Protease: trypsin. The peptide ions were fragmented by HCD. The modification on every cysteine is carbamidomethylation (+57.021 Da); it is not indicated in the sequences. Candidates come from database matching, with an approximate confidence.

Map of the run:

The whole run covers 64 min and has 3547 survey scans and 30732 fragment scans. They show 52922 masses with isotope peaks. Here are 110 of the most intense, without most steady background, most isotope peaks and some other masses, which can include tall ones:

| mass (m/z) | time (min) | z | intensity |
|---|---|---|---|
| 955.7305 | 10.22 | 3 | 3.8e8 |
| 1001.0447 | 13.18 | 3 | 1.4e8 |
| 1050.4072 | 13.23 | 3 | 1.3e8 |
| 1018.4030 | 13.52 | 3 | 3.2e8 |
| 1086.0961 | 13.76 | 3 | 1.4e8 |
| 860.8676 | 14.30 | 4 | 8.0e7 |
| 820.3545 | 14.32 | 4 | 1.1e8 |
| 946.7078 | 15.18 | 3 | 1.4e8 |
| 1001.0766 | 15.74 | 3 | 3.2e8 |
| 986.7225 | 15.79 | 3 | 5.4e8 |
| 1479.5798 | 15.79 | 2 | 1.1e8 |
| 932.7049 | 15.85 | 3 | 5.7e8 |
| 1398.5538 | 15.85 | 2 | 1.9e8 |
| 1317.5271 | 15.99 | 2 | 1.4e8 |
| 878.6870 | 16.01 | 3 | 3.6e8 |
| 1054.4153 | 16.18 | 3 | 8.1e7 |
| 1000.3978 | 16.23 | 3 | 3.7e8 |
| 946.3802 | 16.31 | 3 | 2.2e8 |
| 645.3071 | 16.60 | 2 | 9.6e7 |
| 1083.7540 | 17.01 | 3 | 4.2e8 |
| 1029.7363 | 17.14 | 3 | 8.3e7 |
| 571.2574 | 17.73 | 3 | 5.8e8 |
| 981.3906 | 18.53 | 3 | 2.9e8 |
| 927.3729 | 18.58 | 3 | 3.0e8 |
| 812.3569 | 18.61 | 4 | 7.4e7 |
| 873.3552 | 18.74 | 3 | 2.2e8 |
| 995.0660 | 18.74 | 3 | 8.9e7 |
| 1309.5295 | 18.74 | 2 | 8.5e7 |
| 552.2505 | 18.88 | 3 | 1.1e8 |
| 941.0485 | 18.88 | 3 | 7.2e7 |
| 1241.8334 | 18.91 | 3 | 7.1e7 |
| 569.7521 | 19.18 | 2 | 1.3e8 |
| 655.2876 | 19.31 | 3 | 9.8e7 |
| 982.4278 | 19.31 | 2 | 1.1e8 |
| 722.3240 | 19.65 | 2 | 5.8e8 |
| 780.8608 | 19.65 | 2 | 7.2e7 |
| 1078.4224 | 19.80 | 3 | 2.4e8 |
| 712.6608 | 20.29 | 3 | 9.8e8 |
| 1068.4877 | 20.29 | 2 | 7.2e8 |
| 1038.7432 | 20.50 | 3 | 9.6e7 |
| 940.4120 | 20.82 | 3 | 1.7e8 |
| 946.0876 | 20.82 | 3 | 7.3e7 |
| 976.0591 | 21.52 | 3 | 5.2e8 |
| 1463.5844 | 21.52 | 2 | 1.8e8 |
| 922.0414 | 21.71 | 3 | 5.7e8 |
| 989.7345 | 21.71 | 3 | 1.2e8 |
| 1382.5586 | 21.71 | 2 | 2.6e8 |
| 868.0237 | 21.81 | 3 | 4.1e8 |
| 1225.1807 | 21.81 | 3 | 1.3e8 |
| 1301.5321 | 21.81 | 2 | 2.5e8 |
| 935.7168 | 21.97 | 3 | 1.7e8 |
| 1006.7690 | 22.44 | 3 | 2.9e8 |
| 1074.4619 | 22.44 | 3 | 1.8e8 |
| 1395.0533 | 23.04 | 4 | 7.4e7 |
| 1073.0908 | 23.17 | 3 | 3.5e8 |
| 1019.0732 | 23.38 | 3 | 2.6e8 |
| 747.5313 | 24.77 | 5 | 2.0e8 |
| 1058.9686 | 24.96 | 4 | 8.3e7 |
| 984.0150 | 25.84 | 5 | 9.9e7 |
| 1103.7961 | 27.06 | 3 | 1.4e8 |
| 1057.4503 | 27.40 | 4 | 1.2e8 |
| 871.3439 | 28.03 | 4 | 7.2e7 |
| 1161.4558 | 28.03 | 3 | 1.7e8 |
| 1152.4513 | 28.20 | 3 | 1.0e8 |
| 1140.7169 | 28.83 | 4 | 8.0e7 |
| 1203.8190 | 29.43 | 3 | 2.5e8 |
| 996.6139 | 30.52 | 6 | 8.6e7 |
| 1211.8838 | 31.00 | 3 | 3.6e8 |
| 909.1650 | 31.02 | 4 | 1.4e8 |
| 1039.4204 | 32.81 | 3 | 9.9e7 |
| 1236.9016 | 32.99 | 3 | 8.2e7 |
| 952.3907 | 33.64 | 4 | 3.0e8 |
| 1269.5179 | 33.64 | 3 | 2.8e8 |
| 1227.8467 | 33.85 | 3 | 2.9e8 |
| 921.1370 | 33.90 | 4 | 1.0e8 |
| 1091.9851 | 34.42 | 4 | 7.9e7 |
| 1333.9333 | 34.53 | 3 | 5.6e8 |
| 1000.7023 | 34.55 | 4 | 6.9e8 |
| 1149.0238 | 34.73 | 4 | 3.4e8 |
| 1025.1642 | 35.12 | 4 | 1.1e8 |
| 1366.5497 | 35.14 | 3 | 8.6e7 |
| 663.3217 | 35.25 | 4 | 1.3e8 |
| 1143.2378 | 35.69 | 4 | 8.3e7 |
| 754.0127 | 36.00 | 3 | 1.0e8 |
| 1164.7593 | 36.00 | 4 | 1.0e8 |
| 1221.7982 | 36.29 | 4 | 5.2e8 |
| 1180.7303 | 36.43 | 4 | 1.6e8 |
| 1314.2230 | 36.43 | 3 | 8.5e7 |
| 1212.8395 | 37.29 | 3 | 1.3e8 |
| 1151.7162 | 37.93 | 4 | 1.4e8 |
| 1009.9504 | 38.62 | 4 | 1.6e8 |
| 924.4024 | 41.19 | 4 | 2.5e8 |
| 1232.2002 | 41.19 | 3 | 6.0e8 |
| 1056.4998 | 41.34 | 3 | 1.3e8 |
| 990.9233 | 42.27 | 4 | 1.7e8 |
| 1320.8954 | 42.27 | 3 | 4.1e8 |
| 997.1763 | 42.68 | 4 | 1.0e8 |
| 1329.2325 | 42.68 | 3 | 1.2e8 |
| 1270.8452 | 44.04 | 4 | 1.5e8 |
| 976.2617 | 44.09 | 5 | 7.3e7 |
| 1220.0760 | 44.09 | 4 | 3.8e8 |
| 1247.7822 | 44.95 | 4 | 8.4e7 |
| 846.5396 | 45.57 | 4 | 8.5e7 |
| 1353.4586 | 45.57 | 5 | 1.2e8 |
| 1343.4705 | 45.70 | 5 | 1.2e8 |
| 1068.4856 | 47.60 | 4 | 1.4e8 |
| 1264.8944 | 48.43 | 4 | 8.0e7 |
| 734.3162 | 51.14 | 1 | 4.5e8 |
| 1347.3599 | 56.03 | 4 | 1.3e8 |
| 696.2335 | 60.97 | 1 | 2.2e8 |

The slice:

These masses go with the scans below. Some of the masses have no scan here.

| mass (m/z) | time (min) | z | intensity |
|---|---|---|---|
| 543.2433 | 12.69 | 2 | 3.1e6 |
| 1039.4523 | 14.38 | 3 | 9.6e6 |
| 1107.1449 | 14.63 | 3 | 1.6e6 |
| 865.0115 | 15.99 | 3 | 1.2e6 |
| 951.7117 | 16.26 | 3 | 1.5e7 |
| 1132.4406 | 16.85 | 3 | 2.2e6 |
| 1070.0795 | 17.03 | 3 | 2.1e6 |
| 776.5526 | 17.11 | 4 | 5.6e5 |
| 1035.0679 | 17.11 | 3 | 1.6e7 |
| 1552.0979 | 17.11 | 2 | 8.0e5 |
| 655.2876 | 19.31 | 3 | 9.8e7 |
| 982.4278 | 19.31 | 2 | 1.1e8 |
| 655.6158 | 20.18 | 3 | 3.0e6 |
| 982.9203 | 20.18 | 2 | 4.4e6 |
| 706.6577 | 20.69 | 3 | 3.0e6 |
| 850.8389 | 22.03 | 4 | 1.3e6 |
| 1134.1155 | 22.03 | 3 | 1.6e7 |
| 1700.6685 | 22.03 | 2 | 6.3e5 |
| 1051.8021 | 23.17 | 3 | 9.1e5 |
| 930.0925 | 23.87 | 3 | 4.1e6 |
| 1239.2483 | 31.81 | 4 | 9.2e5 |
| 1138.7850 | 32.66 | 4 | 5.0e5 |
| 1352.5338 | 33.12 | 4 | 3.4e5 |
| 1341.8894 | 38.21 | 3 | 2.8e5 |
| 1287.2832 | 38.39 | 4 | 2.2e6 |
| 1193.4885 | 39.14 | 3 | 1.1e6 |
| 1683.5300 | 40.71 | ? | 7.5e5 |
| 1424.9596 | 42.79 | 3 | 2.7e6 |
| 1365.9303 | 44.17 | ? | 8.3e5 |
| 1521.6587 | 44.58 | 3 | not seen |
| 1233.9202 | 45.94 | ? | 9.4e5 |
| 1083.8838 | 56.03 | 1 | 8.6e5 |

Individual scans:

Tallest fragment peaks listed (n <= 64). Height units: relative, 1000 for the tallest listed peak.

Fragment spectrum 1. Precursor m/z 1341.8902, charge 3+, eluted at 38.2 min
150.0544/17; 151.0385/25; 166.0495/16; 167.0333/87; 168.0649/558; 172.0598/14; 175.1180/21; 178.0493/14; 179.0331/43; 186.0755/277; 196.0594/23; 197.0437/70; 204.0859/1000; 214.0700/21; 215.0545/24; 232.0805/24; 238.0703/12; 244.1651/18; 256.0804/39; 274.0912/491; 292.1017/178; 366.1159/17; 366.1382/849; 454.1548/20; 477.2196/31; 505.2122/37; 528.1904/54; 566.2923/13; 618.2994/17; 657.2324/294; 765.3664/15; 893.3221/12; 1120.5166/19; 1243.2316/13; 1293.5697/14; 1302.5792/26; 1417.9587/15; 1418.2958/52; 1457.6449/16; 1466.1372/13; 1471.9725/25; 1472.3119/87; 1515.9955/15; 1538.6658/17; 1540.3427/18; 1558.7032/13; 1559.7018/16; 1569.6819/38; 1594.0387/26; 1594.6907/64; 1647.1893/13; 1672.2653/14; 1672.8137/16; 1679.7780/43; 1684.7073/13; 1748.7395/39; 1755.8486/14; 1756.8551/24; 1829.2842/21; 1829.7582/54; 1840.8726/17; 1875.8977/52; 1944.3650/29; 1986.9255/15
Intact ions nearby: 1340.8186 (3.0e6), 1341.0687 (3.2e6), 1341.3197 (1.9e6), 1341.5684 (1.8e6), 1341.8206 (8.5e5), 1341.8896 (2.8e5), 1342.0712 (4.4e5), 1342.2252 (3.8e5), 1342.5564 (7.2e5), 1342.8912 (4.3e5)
Putative IDs: no peptide assigned

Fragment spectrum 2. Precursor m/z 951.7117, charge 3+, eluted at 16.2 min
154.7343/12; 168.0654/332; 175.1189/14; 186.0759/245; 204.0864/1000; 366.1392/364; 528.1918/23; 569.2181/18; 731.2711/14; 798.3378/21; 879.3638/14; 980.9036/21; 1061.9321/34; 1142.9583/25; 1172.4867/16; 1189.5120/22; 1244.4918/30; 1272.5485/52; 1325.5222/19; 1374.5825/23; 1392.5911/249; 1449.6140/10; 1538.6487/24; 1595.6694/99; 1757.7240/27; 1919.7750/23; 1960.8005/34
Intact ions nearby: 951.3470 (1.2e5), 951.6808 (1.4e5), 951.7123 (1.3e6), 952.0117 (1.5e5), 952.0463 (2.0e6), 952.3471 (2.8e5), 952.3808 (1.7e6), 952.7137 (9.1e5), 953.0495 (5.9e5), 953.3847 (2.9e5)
Putative IDs: no reliable match

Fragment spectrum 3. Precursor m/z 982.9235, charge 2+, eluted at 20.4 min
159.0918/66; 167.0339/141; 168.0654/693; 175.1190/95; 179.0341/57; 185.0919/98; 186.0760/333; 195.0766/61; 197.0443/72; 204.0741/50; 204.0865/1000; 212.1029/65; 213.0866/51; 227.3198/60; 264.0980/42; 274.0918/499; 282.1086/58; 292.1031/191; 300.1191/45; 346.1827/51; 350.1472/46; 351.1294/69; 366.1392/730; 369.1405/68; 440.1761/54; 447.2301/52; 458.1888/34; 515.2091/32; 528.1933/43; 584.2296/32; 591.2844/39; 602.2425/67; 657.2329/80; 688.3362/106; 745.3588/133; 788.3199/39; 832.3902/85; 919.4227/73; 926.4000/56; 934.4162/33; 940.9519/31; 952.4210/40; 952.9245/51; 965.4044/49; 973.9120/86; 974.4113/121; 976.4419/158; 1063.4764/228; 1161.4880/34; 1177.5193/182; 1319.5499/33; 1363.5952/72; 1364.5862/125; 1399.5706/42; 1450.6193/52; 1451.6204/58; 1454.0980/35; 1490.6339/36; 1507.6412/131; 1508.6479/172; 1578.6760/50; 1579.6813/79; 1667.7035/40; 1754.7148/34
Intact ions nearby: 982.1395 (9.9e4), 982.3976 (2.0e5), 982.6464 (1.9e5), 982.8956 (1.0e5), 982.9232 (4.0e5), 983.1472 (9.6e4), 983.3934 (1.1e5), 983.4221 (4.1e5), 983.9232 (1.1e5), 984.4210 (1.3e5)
Putative IDs:
1) N[Deamidated]PSSAGSWNSGSSGPGSTGNR: 95%
Fragment matches: y1 175.1190, y3 346.1827, y4 447.2301, y6 591.2844, y7 688.3362, y8 745.3588, y9 832.3902, y10 919.4227, y11 976.4419, y12 1063.4764, y13 1177.5193, y14 1363.5952, y15 1450.6193, y16 1507.6412, y17 1578.6760, b2 213.0866, b3 300.1191, b5 458.1888, b6 515.2091, b7 602.2425, b8 788.3199, y16-NH3 1490.6339, b2-H2O 195.0766, b3-H2O 282.1086, b4-H2O 369.1405, b5-H2O 440.1761, b7-H2O 584.2296, a2 185.0919, p-H2O++ 973.9120, p-NH3++ 974.4113, internal GPG 212.1029, immonium W 159.0918, y15 isotope 1451.6204, y16 isotope 1508.6479, y17 isotope 1579.6813

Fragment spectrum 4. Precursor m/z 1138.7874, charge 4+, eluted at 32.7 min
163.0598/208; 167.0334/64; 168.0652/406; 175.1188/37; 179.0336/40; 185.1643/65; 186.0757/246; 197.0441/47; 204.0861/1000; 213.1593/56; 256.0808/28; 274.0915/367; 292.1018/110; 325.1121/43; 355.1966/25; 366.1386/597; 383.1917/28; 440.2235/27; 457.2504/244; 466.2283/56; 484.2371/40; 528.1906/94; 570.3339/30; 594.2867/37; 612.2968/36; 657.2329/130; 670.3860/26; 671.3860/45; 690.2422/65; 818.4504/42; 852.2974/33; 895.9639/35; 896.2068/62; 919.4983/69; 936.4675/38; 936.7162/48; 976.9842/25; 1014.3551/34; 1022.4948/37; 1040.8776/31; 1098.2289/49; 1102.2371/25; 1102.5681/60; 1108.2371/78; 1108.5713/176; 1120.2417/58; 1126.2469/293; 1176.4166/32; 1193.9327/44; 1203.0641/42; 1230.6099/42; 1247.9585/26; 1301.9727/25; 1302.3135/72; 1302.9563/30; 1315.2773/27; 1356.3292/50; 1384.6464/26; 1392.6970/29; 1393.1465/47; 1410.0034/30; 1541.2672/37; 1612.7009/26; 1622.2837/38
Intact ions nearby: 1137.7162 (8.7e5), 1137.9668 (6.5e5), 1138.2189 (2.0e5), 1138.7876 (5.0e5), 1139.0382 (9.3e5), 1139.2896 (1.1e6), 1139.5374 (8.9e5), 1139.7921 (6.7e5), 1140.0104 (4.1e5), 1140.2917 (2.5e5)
Putative IDs:
1) LVLSSEKTVLTPATNHMGNVTFTIPANR carrying about 1541 Da of N-glycan of unsettled composition: 90%
Fragment matches: y1 175.1188, y4 457.2504, y5 570.3339, y6 671.3860, y7 818.4504, y8 919.4983, b2 213.1593, y4-NH3 440.2235, a2 185.1643, ox HexNAc-2H2O 168.0652, ox HexNAc-H2O 186.0757, ox HexNAc 204.0861, ox HexHexNAc 366.1386, ox Hex2HexNAc 528.1906, Y3+++ 1193.9327, Y4+++ 1247.9585, Y5+++ 1301.9727, Y5+++ isotope 1302.3135

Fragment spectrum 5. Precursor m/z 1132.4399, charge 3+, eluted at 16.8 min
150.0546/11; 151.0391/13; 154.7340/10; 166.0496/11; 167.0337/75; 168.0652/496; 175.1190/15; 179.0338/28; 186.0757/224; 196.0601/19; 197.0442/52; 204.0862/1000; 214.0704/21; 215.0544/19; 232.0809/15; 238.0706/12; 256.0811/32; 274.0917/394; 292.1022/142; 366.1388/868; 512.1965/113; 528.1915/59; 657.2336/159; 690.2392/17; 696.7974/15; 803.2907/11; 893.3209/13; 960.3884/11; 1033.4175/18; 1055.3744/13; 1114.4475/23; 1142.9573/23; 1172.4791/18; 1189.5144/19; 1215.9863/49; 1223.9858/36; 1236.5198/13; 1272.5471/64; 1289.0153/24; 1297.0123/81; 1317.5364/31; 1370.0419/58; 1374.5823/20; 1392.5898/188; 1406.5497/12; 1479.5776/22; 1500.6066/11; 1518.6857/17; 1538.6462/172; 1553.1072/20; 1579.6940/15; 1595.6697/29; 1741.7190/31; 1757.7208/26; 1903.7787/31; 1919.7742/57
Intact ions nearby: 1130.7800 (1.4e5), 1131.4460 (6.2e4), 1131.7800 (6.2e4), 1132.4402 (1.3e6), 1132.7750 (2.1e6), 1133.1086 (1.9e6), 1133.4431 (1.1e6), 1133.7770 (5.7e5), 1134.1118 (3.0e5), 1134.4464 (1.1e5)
Putative IDs: none found

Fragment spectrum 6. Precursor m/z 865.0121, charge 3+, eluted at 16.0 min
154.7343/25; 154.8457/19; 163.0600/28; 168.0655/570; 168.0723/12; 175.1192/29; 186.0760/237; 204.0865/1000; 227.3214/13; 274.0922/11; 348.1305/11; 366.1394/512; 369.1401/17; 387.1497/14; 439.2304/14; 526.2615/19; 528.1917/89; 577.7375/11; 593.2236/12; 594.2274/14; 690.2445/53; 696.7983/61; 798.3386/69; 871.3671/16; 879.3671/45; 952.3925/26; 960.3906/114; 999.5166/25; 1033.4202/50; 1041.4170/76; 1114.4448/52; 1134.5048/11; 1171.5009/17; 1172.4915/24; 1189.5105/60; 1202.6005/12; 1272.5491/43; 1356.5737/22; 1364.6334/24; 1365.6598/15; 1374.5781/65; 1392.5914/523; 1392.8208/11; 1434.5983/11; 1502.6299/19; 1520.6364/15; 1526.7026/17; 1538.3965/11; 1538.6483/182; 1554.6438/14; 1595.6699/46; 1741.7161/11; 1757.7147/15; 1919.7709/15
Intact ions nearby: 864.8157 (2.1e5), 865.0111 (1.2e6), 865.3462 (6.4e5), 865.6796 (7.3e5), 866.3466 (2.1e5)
Putative IDs:
1) EEQYN[Glycan:HexNAc3Hex4Fuc1]STYR: 90%
Fragment matches: y1 175.1192, y3 439.2304, y4 526.2615, b3 387.1497, b3-H2O 369.1401, ox HexNAc-2H2O 168.0655, ox HexNAc-H2O 186.0760, ox HexNAc 204.0865, ox HexHexNAc 366.1394, ox Hex2HexNAc 528.1917, Y1++ 696.7983, Y2++ 798.3386, Y2+Fuc++ 871.3671, Y3++ 879.3671, Y4++ 960.3906, Y5++ 1041.4170, Y0 1189.5105, Y1 1392.5914, Y1+Fuc 1538.6483, Y2 1595.6699, Y2+Fuc 1741.7161, Y3 1757.7147, Y4 1919.7709

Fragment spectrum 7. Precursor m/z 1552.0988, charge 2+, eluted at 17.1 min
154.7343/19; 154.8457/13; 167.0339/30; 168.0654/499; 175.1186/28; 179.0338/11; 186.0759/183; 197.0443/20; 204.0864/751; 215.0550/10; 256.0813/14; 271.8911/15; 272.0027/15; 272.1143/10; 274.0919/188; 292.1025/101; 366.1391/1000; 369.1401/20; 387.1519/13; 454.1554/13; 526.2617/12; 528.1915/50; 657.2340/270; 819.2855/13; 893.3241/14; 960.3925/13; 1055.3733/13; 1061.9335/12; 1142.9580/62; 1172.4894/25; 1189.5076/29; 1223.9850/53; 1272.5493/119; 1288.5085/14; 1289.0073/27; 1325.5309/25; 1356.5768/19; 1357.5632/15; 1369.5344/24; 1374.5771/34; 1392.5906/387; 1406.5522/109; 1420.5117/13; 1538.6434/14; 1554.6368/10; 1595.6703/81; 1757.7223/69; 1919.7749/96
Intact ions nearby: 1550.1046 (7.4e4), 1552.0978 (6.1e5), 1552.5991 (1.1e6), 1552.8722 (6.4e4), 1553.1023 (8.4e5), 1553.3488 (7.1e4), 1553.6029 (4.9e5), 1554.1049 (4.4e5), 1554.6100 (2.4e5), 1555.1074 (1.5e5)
Putative IDs:
1) EEQYNSTYR plus an N-glycan near 1914 Da; its composition is open: 90%
Fragment matches: y1 175.1186, y4 526.2617, b3 387.1519, b3-H2O 369.1401, ox HexNAc-2H2O 168.0654, ox HexNAc-H2O 186.0759, ox HexNAc 204.0864, ox NeuAc-H2O 274.0919, ox NeuAc 292.1025, ox HexHexNAc 366.1391, ox Hex2HexNAc 528.1915, ox HexHexNAcNeuAc 657.2340, Y4++ 960.3925, Y0 1189.5076, Y1 1392.5906, Y2 1595.6703, Y3 1757.7223, Y4 1919.7749

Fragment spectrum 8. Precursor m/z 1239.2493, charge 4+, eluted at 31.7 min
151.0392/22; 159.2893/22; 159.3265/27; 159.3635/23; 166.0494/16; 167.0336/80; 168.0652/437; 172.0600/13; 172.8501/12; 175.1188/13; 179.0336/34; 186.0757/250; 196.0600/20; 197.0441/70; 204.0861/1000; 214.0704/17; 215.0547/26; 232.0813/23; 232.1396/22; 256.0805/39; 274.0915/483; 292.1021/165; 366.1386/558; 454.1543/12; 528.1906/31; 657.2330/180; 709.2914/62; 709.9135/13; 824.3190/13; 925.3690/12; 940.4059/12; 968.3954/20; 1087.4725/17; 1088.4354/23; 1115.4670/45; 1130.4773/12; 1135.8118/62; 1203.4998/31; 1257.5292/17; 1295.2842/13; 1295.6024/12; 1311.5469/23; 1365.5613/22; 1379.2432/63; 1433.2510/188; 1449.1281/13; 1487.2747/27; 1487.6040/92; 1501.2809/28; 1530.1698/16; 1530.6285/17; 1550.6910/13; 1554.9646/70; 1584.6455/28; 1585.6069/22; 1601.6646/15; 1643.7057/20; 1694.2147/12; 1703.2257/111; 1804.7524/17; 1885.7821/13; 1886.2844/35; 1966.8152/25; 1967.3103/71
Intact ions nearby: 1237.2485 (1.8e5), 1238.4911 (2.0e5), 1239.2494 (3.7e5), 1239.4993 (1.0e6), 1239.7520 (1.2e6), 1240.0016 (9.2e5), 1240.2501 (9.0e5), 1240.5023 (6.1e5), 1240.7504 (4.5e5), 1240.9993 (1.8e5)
Putative IDs:
1) GGNSNGALCHFPFLYNNHN[Glycan:HexNAc4Hex4NeuAc1]YTDCTSEGR: 90%
Fragment matches: y1 175.1188, y2 232.1396, y6 709.2914, y7 824.3190, y8 925.3690, y9 1088.4354, b10 968.3954, b11 1115.4670, y20-H2O++ 1257.5292, a10 940.4059, a11 1087.4725, ox HexNAc-2H2O 168.0652, ox HexNAc-H2O 186.0757, ox HexNAc 204.0861, ox NeuAc-H2O 274.0915, ox NeuAc 292.1021, ox HexHexNAc 366.1386, ox Hex2HexNAc 528.1906, ox HexHexNAcNeuAc 657.2330, Y1+++ 1135.8118, Y2+++ 1203.4998, Y4+++ 1311.5469, Y5+++ 1365.5613, Y0++ 1601.6646, Y1++ 1703.2257, Y2++ 1804.7524, Y3++ 1885.7821, Y4++ 1966.8152, Y3++ isotope 1886.2844, Y4++ isotope 1967.3103

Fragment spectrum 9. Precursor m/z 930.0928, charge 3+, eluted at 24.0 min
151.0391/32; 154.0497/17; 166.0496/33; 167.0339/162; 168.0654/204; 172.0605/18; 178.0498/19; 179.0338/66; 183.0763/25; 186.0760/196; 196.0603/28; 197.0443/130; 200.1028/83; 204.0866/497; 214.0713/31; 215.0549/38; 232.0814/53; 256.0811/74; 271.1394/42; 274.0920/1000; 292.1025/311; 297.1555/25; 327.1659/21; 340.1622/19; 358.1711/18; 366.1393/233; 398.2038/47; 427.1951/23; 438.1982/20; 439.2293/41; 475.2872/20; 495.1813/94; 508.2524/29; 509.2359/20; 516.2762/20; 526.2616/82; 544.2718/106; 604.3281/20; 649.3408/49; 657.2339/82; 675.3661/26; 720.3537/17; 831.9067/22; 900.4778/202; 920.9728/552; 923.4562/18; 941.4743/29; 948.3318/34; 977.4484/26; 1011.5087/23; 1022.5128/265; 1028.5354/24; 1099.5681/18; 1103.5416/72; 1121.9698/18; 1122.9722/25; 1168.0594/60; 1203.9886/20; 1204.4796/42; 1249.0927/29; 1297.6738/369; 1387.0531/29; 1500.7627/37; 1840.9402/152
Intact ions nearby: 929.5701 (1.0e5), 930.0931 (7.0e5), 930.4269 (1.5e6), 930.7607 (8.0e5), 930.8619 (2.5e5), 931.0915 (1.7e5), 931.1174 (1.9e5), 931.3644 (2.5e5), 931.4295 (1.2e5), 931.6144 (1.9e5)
Putative IDs:
1) AQASSVPTAQPQAEGSLAK and O-linked sugar of composition HexNAc1Hex1NeuAc2 (+947.323 Da), position not fixed by the fragments: 90%
Fragment matches: y5 475.2872, y6 604.3281, y7 675.3661, y9 900.4778, y10 1028.5354, y11 1099.5681, y13 1297.6738, y13++ 649.3408, b2 200.1028, b3 271.1394, b4 358.1711, b6 544.2718, b10 941.4743, y10-NH3 1011.5087, b2-NH3 183.0763, b4-H2O 340.1622, b5-H2O 427.1951, b6-H2O 526.2616, b10-H2O 923.4562, a6 516.2762, ox HexNAc-2H2O 168.0654, ox HexNAc-H2O 186.0760, ox HexNAc 204.0866, ox NeuAc-H2O 274.0920, ox NeuAc 292.1025, ox HexHexNAc 366.1393, ox HexHexNAcNeuAc 657.2339, Y0++ 920.9728, Y1++ 1022.5128, Y0 1840.9402, internal AQP 297.1555, internal PTAQ 398.2038

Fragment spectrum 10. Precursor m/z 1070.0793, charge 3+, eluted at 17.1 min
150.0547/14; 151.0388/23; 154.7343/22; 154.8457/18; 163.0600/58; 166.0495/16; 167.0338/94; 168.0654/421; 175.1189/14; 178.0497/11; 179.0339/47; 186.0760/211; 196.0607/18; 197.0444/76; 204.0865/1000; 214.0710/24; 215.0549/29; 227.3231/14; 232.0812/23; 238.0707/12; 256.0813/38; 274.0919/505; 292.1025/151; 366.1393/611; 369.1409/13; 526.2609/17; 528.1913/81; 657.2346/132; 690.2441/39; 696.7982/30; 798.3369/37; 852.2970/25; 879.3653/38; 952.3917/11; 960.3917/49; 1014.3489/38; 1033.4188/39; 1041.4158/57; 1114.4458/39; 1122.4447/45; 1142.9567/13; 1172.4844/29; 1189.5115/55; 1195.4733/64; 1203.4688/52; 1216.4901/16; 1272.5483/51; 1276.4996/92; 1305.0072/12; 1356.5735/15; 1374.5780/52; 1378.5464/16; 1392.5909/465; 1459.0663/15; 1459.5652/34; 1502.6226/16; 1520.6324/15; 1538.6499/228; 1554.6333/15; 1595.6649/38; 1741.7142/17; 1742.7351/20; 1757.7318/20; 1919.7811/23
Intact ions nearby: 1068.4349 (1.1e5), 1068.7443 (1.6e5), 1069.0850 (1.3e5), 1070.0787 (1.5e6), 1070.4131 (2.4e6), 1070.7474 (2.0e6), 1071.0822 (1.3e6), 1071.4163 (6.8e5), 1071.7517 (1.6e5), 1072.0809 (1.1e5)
Putative IDs:
1) EEQYN[Glycan:HexNAc3Hex6Fuc1NeuAc1]STYR: 90%
Fragment matches: y1 175.1189, y4 526.2609, b3-H2O 369.1409, ox HexNAc-2H2O 168.0654, ox HexNAc-H2O 186.0760, ox HexNAc 204.0865, ox NeuAc-H2O 274.0919, ox NeuAc 292.1025, ox HexHexNAc 366.1393, ox Hex2HexNAc 528.1913, ox HexHexNAcNeuAc 657.2346, Y1++ 696.7982, Y2++ 798.3369, Y3++ 879.3653, Y4++ 960.3917, Y5++ 1041.4158, Y0 1189.5115, Y1 1392.5909, Y1+Fuc 1538.6499, Y2 1595.6649, Y2+Fuc 1741.7142, Y3 1757.7318, Y4 1919.7811

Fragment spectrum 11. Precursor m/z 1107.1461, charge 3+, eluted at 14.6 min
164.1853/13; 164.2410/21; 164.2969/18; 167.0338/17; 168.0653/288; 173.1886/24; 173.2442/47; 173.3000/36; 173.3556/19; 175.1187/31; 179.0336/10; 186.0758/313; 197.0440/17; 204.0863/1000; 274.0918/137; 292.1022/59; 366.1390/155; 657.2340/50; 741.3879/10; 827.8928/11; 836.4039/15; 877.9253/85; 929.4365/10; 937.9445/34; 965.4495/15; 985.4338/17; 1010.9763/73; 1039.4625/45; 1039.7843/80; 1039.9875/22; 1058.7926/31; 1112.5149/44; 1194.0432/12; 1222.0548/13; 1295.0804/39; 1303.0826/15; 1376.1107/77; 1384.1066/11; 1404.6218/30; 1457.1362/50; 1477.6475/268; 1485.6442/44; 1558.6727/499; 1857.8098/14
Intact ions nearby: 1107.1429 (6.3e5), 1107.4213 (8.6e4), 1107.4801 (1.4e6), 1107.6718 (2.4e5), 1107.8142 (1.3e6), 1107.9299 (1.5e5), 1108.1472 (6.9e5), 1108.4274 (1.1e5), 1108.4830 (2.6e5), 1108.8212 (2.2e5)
Putative IDs: unknown

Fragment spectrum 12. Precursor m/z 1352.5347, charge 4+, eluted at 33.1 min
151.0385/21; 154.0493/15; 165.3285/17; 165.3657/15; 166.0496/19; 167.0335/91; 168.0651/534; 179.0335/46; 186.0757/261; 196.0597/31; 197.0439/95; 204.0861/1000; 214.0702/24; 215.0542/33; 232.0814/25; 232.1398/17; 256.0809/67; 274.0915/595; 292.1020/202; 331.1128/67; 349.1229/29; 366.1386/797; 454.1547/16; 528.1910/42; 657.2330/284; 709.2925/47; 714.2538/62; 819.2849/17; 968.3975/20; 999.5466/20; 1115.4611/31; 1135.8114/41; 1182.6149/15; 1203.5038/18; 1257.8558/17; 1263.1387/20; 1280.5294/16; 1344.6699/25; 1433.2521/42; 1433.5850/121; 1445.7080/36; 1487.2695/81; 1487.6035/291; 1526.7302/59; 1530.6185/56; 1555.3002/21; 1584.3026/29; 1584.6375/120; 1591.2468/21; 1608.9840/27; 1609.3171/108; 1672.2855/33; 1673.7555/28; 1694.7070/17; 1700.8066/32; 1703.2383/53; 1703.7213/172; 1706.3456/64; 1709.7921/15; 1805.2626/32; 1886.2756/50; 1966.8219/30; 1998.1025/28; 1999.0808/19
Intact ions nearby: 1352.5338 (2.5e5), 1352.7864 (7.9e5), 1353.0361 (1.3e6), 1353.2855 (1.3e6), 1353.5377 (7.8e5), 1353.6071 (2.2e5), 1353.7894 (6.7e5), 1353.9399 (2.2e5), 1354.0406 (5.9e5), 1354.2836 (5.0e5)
Putative IDs: unknown

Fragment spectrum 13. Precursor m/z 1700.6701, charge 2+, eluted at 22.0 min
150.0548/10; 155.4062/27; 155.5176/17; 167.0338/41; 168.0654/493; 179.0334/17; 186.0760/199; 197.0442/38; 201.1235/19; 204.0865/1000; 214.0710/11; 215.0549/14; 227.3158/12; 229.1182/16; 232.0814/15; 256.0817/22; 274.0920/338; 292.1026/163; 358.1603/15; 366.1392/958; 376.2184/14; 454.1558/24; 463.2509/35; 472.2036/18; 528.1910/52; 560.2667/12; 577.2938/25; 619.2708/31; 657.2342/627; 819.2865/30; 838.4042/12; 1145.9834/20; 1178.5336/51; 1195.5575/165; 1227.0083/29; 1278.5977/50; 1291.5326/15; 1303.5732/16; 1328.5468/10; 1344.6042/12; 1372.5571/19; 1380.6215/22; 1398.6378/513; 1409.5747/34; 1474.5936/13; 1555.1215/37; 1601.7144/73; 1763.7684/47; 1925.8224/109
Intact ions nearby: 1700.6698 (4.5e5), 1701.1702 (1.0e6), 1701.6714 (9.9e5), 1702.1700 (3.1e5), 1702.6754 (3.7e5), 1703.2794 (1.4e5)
Putative IDs:
1) DIENFN[Glycan:HexNAc4Hex5NeuAc2]STQK: 90%
Fragment matches: y3 376.2184, y4 463.2509, y5 577.2938, y7 838.4042, b2 229.1182, b3 358.1603, b4 472.2036, b5 619.2708, y5-NH3 560.2667, a2 201.1235, ox HexNAc-2H2O 168.0654, ox HexNAc-H2O 186.0760, ox HexNAc 204.0865, ox NeuAc-H2O 274.0920, ox NeuAc 292.1026, ox HexHexNAc 366.1392, ox Hex2HexNAc 528.1910, ox HexHexNAcNeuAc 657.2342, Y0 1195.5575, Y1 1398.6378, Y2 1601.7144, Y3 1763.7684, Y4 1925.8224

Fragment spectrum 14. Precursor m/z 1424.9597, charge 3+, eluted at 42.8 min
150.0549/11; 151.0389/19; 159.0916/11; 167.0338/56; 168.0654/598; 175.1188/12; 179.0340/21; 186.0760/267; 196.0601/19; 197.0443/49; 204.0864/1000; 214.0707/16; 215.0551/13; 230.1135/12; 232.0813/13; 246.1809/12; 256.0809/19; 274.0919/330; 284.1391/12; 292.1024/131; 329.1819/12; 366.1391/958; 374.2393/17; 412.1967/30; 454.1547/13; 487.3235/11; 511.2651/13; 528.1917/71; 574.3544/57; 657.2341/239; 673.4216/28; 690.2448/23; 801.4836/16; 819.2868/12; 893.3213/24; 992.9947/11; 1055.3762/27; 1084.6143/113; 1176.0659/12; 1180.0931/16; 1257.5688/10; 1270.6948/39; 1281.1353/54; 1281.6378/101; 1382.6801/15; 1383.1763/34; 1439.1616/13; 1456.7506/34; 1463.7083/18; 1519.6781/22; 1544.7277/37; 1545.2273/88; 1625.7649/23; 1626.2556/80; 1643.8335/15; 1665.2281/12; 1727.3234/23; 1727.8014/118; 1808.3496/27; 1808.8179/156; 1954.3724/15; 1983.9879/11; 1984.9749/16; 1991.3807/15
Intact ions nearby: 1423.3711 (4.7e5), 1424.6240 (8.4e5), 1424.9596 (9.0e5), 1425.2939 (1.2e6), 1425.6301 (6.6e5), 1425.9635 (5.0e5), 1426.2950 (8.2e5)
Putative IDs:
1) IVGGTN[Glycan:HexNAc4Hex5NeuAc1]SSWGEWPWQVSLQVK isolated at M+1: 90%
Fragment matches: y2 246.1809, y3 374.2393, y4 487.3235, y5 574.3544, y6 673.4216, y7 801.4836, y9 1084.6143, y10 1270.6948, y12 1456.7506, ox HexNAc-2H2O 168.0654, ox HexNAc-H2O 186.0760, ox HexNAc 204.0864, ox NeuAc-H2O 274.0919, ox NeuAc 292.1024, ox HexHexNAc 366.1391, ox Hex2HexNAc 528.1917, ox HexHexNAcNeuAc 657.2341, Y1++ 1281.1353, Y2++ 1382.6801, Y3++ 1463.7083, Y4++ 1544.7277, Y5++ 1625.7649, internal WP 284.1391, internal SLQ 329.1819, internal PWQ 412.1967, internal PWQV 511.2651, immonium W 159.0916, Y1++ isotope 1281.6378, Y2++ isotope 1383.1763, Y4++ isotope 1545.2273, Y5++ isotope 1626.2556

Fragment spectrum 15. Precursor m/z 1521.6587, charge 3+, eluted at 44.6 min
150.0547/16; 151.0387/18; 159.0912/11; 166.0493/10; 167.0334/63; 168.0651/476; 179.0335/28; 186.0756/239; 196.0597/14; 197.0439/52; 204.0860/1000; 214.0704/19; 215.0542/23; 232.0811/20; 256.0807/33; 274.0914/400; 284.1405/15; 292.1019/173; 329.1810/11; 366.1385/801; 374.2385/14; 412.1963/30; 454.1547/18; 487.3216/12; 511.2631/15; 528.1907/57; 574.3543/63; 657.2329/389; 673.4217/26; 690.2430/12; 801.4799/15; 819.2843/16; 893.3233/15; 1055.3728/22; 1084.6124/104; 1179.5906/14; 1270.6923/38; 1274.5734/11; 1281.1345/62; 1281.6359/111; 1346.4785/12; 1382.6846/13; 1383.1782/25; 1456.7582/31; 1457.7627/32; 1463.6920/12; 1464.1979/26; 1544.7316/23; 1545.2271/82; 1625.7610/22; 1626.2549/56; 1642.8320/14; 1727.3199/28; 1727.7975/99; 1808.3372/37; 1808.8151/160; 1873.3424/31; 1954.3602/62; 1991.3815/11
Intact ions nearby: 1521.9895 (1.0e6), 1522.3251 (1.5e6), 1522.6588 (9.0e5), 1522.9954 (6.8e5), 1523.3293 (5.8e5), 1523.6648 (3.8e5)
Putative IDs:
1) IVGGTN[Glycan:HexNAc4Hex5NeuAc2]SSWGEWPWQVSLQVK: 90%
Fragment matches: y3 374.2385, y4 487.3216, y5 574.3543, y6 673.4217, y7 801.4799, y9 1084.6124, y10 1270.6923, y12 1456.7582, y13 1642.8320, b12 1274.5734, ox HexNAc-2H2O 168.0651, ox HexNAc-H2O 186.0756, ox HexNAc 204.0860, ox NeuAc-H2O 274.0914, ox NeuAc 292.1019, ox HexHexNAc 366.1385, ox Hex2HexNAc 528.1907, ox HexHexNAcNeuAc 657.2329, Y0++ 1179.5906, Y1++ 1281.1345, Y3++ 1463.6920, Y4++ 1544.7316, Y5++ 1625.7610, internal WP 284.1405, internal SLQ 329.1810, internal PWQ 412.1963, internal PWQV 511.2631, immonium W 159.0912, Y1++ isotope 1281.6359, y12 isotope 1457.7627, Y3++ isotope 1464.1979, Y4++ isotope 1545.2271, Y5++ isotope 1626.2549

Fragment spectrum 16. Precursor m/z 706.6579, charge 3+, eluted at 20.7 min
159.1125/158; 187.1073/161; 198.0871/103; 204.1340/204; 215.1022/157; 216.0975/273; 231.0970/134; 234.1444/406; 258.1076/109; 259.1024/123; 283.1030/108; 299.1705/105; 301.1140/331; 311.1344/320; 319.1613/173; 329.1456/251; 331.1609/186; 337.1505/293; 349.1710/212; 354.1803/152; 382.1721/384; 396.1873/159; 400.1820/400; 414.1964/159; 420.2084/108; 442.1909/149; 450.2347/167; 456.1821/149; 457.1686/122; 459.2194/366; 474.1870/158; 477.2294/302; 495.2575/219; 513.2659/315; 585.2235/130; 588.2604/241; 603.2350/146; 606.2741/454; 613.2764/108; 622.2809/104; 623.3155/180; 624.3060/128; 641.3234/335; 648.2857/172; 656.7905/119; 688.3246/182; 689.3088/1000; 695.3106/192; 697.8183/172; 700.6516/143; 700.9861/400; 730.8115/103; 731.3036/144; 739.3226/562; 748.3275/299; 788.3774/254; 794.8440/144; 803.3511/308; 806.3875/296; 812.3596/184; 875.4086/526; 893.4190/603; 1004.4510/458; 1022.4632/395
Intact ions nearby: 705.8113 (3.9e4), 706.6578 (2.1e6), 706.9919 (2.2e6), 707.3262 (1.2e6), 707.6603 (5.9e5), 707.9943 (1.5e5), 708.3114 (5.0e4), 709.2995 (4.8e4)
Putative IDs:
1) VDNALQSGNSQESVT[Dehydrated]EQDSK: 20%
2) VDNALQSGNSQESVTEQD[Dehydrated]SK: 20%
3) VDNALQSGNSQESVTE[Dehydrated]QDSK: 15%
4) VDNALQS[Dehydrated]GNSQESVTEQDSK: 10%
Positional isomers that this scan does not fully resolve.
Fragment matches for the leading candidate: y2 234.1444, y3 349.1710, y4 477.2294, y5 606.2741, y6 689.3088, y7 788.3774, y8 875.4086, y9 1004.4510, y14++ 739.3226, y15++ 803.3511, b2 215.1022, b3 329.1456, b4 400.1820, b5 513.2659, b6 641.3234, y3-H2O 331.1609, y4-H2O 459.2194, y5-H2O 588.2604, y14-NH3++ 730.8115, y15-NH3++ 794.8440, b3-H2O 311.1344, b4-H2O 382.1721, b5-H2O 495.2575, b6-H2O 623.3155, a2 187.1073, p-H2O+++ 700.6516, p-NH3+++ 700.9861, internal QS-H2O 198.0871, internal QS 216.0975, internal QE 258.1076, internal SGN 259.1024, internal NAL 299.1705, internal DNA 301.1140, internal DNAL 414.1964

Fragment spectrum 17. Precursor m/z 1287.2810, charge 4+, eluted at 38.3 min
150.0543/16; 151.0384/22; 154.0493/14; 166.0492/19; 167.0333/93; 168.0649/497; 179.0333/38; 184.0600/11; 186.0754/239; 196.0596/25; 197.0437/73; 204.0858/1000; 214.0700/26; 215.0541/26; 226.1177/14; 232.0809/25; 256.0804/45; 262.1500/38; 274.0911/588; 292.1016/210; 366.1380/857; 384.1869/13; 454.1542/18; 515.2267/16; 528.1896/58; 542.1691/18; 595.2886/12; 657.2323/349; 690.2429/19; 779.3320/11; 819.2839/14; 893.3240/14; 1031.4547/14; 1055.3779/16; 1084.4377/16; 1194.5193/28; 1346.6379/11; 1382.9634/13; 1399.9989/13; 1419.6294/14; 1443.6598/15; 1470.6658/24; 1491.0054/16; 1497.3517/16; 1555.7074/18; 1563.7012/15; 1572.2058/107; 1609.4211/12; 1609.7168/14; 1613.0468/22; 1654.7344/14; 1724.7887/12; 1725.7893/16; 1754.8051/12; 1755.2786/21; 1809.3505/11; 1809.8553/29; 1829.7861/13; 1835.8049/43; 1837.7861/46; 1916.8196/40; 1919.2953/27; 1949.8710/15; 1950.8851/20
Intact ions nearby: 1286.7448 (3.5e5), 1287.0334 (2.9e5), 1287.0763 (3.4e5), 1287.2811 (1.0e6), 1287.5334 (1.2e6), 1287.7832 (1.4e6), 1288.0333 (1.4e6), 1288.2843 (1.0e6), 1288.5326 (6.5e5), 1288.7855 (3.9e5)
Putative IDs:
1) MPSQAPTGNFYPQPLLN[Glycan:HexNAc4Hex5NeuAc2]SSMCLEDSR isolated at M+1: 90%
Fragment matches: y2 262.1500, y6 779.3320, y9 1084.4377, b5 515.2267, b10 1031.4547, b11 1194.5193, b13 1419.6294, ox HexNAc-2H2O 168.0649, ox HexNAc-H2O 186.0754, ox HexNAc 204.0858, ox NeuAc-H2O 274.0911, ox NeuAc 292.1016, ox HexHexNAc 366.1380, ox Hex2HexNAc 528.1896, ox HexHexNAcNeuAc 657.2323, Y0++ 1470.6658, Y1++ 1572.2058, Y4++ 1835.8049, Y5++ 1916.8196, internal PQ 226.1177, internal PSQA 384.1869

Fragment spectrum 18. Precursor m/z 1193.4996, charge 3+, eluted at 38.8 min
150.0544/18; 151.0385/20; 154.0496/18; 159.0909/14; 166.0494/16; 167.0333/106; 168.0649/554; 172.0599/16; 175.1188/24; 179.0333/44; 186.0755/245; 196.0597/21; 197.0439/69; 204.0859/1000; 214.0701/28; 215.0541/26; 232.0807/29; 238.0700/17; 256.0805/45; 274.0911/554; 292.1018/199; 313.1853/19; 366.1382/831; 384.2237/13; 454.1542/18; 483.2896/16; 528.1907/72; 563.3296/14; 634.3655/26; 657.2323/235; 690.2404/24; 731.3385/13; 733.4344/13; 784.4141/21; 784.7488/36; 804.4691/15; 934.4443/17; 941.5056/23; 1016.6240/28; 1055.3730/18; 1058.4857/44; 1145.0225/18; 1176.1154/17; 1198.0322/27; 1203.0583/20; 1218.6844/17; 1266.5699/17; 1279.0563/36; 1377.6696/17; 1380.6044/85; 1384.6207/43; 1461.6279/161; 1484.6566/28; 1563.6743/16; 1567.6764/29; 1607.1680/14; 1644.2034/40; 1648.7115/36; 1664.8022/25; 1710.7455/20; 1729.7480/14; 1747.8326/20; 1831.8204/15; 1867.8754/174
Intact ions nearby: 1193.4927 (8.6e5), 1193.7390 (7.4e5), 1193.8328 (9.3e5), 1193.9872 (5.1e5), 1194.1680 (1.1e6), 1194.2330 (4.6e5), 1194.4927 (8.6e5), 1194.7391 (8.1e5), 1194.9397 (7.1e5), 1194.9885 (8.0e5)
Putative IDs:
1) GCN[Glycan:HexNAc4Hex5NeuAc1]DSDVLAVAGFALR: 90%
Fragment matches: y1 175.1188, y5 563.3296, y6 634.3655, y7 733.4344, y8 804.4691, y10 1016.6240, y12 1218.6844, ox HexNAc-2H2O 168.0649, ox HexNAc-H2O 186.0755, ox HexNAc 204.0859, ox NeuAc-H2O 274.0911, ox NeuAc 292.1018, ox HexHexNAc 366.1382, ox Hex2HexNAc 528.1907, ox HexHexNAcNeuAc 657.2323, Y1++ 934.4443, Y4++ 1198.0322, Y5++ 1279.0563, Y0 1664.8022, Y1 1867.8754

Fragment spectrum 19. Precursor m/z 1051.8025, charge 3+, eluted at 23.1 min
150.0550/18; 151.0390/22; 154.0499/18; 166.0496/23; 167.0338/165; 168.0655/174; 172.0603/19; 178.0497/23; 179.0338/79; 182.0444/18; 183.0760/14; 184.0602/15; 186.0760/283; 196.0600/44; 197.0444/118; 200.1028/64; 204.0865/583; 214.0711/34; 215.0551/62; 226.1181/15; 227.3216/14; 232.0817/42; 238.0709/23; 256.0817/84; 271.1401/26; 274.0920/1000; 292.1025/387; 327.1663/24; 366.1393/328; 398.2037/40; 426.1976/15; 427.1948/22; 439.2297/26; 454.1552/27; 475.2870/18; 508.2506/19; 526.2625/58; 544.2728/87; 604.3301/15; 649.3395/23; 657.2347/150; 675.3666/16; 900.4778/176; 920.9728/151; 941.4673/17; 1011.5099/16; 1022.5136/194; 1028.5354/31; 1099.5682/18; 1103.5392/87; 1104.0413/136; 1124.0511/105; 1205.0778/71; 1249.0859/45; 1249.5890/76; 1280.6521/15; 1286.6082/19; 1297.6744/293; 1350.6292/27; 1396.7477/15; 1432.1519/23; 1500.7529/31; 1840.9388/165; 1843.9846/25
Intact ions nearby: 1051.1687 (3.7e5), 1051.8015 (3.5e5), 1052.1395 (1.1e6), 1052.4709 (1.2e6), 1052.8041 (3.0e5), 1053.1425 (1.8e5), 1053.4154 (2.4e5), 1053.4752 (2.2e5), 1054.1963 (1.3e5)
Putative IDs:
1) AQASSVPTAQPQAEGSLAK + O-linked sugar of composition HexNAc2Hex2NeuAc2 (+1312.455 Da) (site open): 90%
Fragment matches: y5 475.2870, y6 604.3301, y7 675.3666, y9 900.4778, y10 1028.5354, y11 1099.5682, y13 1297.6744, y13++ 649.3395, y14 1396.7477, b2 200.1028, b3 271.1401, b6 544.2728, b10 941.4673, y10-NH3 1011.5099, y13-NH3 1280.6521, b2-NH3 183.0760, b5-H2O 427.1948, b6-H2O 526.2625, ox HexNAc-2H2O 168.0655, ox HexNAc-H2O 186.0760, ox HexNAc 204.0865, ox NeuAc-H2O 274.0920, ox NeuAc 292.1025, ox HexHexNAc 366.1393, ox HexHexNAcNeuAc 657.2347, Y0++ 920.9728, Y1++ 1022.5136, Y0 1840.9388, internal QP 226.1181, internal PTAQ 398.2037, internal PQAE 426.1976

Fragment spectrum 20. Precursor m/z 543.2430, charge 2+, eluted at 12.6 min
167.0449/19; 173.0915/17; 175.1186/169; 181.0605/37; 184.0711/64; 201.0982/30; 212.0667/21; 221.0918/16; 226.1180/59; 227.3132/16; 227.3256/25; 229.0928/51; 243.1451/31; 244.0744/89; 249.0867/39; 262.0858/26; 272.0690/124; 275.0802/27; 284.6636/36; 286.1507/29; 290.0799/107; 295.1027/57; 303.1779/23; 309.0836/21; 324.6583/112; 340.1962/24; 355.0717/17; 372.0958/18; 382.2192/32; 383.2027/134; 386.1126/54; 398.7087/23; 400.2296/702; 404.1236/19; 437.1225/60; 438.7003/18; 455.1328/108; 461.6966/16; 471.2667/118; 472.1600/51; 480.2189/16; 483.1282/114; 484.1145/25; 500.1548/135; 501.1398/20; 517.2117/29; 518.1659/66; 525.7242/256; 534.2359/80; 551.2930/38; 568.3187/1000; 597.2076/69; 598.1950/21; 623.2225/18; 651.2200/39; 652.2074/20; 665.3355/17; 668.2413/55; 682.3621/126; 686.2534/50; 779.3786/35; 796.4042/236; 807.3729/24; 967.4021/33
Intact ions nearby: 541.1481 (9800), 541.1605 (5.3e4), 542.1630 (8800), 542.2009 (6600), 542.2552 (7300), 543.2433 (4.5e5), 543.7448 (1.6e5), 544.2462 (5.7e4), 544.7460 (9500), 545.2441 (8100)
Putative IDs:
1) ECNNPAPQR: 99%
Fragment matches: y1 175.1186, y2 303.1779, y3 400.2296, y4 471.2667, y5 568.3187, y5++ 284.6636, y6 682.3621, y7 796.4042, y7++ 398.7087, b2 290.0799, b3 404.1236, b4 518.1659, b6 686.2534, y2-NH3 286.1507, y3-H2O 382.2192, y3-NH3 383.2027, y5-NH3 551.2930, y6-NH3 665.3355, y7-NH3 779.3786, b2-H2O 272.0690, b3-H2O 386.1126, b4-H2O 500.1548, b4-NH3 501.1398, b5-H2O 597.2076, b5-NH3 598.1950, b6-H2O 668.2413, a2 262.0858, p-H2O++ 534.2359, internal NN-CO 201.0982, internal PQ 226.1180, internal NN 229.0928, internal CN 275.0802

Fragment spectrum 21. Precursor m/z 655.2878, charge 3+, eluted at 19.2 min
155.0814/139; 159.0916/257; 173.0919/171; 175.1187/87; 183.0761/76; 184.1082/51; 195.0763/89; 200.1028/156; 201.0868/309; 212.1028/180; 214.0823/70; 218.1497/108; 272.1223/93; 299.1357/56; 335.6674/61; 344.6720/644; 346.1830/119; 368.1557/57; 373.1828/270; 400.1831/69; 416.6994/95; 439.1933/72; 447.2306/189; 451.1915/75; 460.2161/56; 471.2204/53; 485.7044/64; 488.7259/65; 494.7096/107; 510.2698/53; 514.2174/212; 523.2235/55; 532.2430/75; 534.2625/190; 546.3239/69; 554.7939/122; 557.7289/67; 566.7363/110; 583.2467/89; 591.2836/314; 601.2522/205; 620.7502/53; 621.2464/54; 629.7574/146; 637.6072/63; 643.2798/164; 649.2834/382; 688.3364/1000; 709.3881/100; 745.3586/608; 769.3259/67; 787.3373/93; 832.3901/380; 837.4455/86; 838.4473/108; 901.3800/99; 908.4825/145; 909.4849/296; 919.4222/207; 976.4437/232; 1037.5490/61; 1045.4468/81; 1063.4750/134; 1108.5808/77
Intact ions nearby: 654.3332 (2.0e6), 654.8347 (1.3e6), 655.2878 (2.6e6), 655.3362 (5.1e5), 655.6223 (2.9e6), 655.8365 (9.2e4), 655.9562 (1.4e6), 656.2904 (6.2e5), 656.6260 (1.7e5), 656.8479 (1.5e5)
Compared with scan 3, the neutral mass is about 0.99 Da lighter. Shared peaks include that scan's y4, y6, y7, y8, y9, y10, y11 and y12. Moved by the same mass: scan 3's b2 to 212.1028, b3 to 299.1357, b7 to 601.2522, b8 to 787.3373.
Putative IDs:
1) NPSSAGSWNSGSSGPGSTGNR: 98%
Fragment matches: y1 175.1187, y3 346.1830, y4 447.2306, y5 534.2625, y6 591.2836, y7 688.3364, y7++ 344.6720, y8 745.3586, y8++ 373.1828, y9 832.3901, y9++ 416.6994, y10 919.4222, y10++ 460.2161, y11 976.4437, y11++ 488.7259, y12 1063.4750, y12++ 532.2430, b2 212.1028, b3 299.1357, b7 601.2522, b8 787.3373, b9 901.3800, y7-H2O++ 335.6674, b2-NH3 195.0763, b4-H2O 368.1557, b5-H2O 439.1933, b7-H2O 583.2467, b8-H2O 769.3259, a2 184.1082, p-H2O+++ 649.2834, internal GP 155.0814, immonium W 159.0916
Another precursor seems to contribute: AEAQAQYSAAVAK (2+, m/z 654.33): b2 201.0868, y2 218.1497, b3 272.1223, b4 400.1831, b5 471.2204, y6 546.3239, y7 709.3881, y8 837.4455, y9 908.4825

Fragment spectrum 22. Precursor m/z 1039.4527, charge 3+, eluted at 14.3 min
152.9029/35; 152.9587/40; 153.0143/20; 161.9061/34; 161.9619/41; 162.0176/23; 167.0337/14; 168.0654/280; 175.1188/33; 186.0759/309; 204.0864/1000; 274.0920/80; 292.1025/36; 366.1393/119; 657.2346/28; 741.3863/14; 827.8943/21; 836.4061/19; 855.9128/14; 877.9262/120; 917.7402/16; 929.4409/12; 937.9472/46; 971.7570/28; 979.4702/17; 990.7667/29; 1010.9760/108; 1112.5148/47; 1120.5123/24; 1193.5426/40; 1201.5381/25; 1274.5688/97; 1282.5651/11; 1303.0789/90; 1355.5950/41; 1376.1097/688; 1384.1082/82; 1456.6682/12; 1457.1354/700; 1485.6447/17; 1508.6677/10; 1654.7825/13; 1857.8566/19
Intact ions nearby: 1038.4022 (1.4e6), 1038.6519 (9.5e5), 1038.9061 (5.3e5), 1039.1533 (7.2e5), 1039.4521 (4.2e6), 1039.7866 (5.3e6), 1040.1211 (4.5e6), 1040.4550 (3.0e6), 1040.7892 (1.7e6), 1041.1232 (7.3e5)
Putative IDs: none found

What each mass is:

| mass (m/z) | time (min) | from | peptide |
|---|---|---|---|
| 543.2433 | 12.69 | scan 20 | ECNNPAPQR |
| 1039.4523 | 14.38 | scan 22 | unknown |
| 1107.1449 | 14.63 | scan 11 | unknown |
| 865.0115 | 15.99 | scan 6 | EEQYN[Glycan:HexNAc3Hex4Fuc1]STYR |
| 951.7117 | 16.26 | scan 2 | unknown |
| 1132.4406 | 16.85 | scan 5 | unknown |
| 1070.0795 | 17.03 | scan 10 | EEQYN[Glycan:HexNAc3Hex6Fuc1NeuAc1]STYR |
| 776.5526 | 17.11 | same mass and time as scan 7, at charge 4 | EEQYNSTYR with an N-glycan of about 1914 Da, composition not settled |
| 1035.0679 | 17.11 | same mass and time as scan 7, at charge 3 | EEQYNSTYR, glycosylated (about 1914 Da of glycan, composition uncertain) |
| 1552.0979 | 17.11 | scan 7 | EEQYNSTYR carrying about 1914 Da of N-glycan of unsettled composition |
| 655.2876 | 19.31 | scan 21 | NPSSAGSWNSGSSGPGSTGNR |
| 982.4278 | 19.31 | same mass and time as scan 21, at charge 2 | NPSSAGSWNSGSSGPGSTGNR |
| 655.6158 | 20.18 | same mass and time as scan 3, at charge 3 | N[Deamidated]PSSAGSWNSGSSGPGSTGNR |
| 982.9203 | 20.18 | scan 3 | N[Deamidated]PSSAGSWNSGSSGPGSTGNR |
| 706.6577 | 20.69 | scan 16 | VDNALQSGNSQESVT[Dehydrated]EQDSK (only a guess) |
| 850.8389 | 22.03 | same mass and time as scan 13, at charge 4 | DIENFN[Glycan:HexNAc4Hex5NeuAc2]STQK |
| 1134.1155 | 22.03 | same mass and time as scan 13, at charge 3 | DIENFN[Glycan:HexNAc4Hex5NeuAc2]STQK |
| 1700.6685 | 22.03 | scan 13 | DIENFN[Glycan:HexNAc4Hex5NeuAc2]STQK |
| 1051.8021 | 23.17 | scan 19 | AQASSVPTAQPQAEGSLAK plus O-linked sugar of composition HexNAc2Hex2NeuAc2 (+1312.455 Da), site not determined |
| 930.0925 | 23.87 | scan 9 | AQASSVPTAQPQAEGSLAK plus O-linked sugar of composition HexNAc1Hex1NeuAc2 (+947.323 Da), site not determined |
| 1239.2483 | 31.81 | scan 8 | GGNSNGALCHFPFLYNNHN[Glycan:HexNAc4Hex4NeuAc1]YTDCTSEGR |
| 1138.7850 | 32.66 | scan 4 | LVLSSEKTVLTPATNHMGNVTFTIPANR plus an N-glycan near 1541 Da; its composition is open |
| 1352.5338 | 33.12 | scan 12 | unknown |
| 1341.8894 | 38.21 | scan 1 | unknown |
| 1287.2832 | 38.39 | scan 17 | MPSQAPTGNFYPQPLLN[Glycan:HexNAc4Hex5NeuAc2]SSMCLEDSR isolated at M+1 |
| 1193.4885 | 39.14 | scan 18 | GCN[Glycan:HexNAc4Hex5NeuAc1]DSDVLAVAGFALR |
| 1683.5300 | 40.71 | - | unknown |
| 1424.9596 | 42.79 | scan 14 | IVGGTN[Glycan:HexNAc4Hex5NeuAc1]SSWGEWPWQVSLQVK isolated at M+1 |
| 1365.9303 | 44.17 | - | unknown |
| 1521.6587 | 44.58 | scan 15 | IVGGTN[Glycan:HexNAc4Hex5NeuAc2]SSWGEWPWQVSLQVK |
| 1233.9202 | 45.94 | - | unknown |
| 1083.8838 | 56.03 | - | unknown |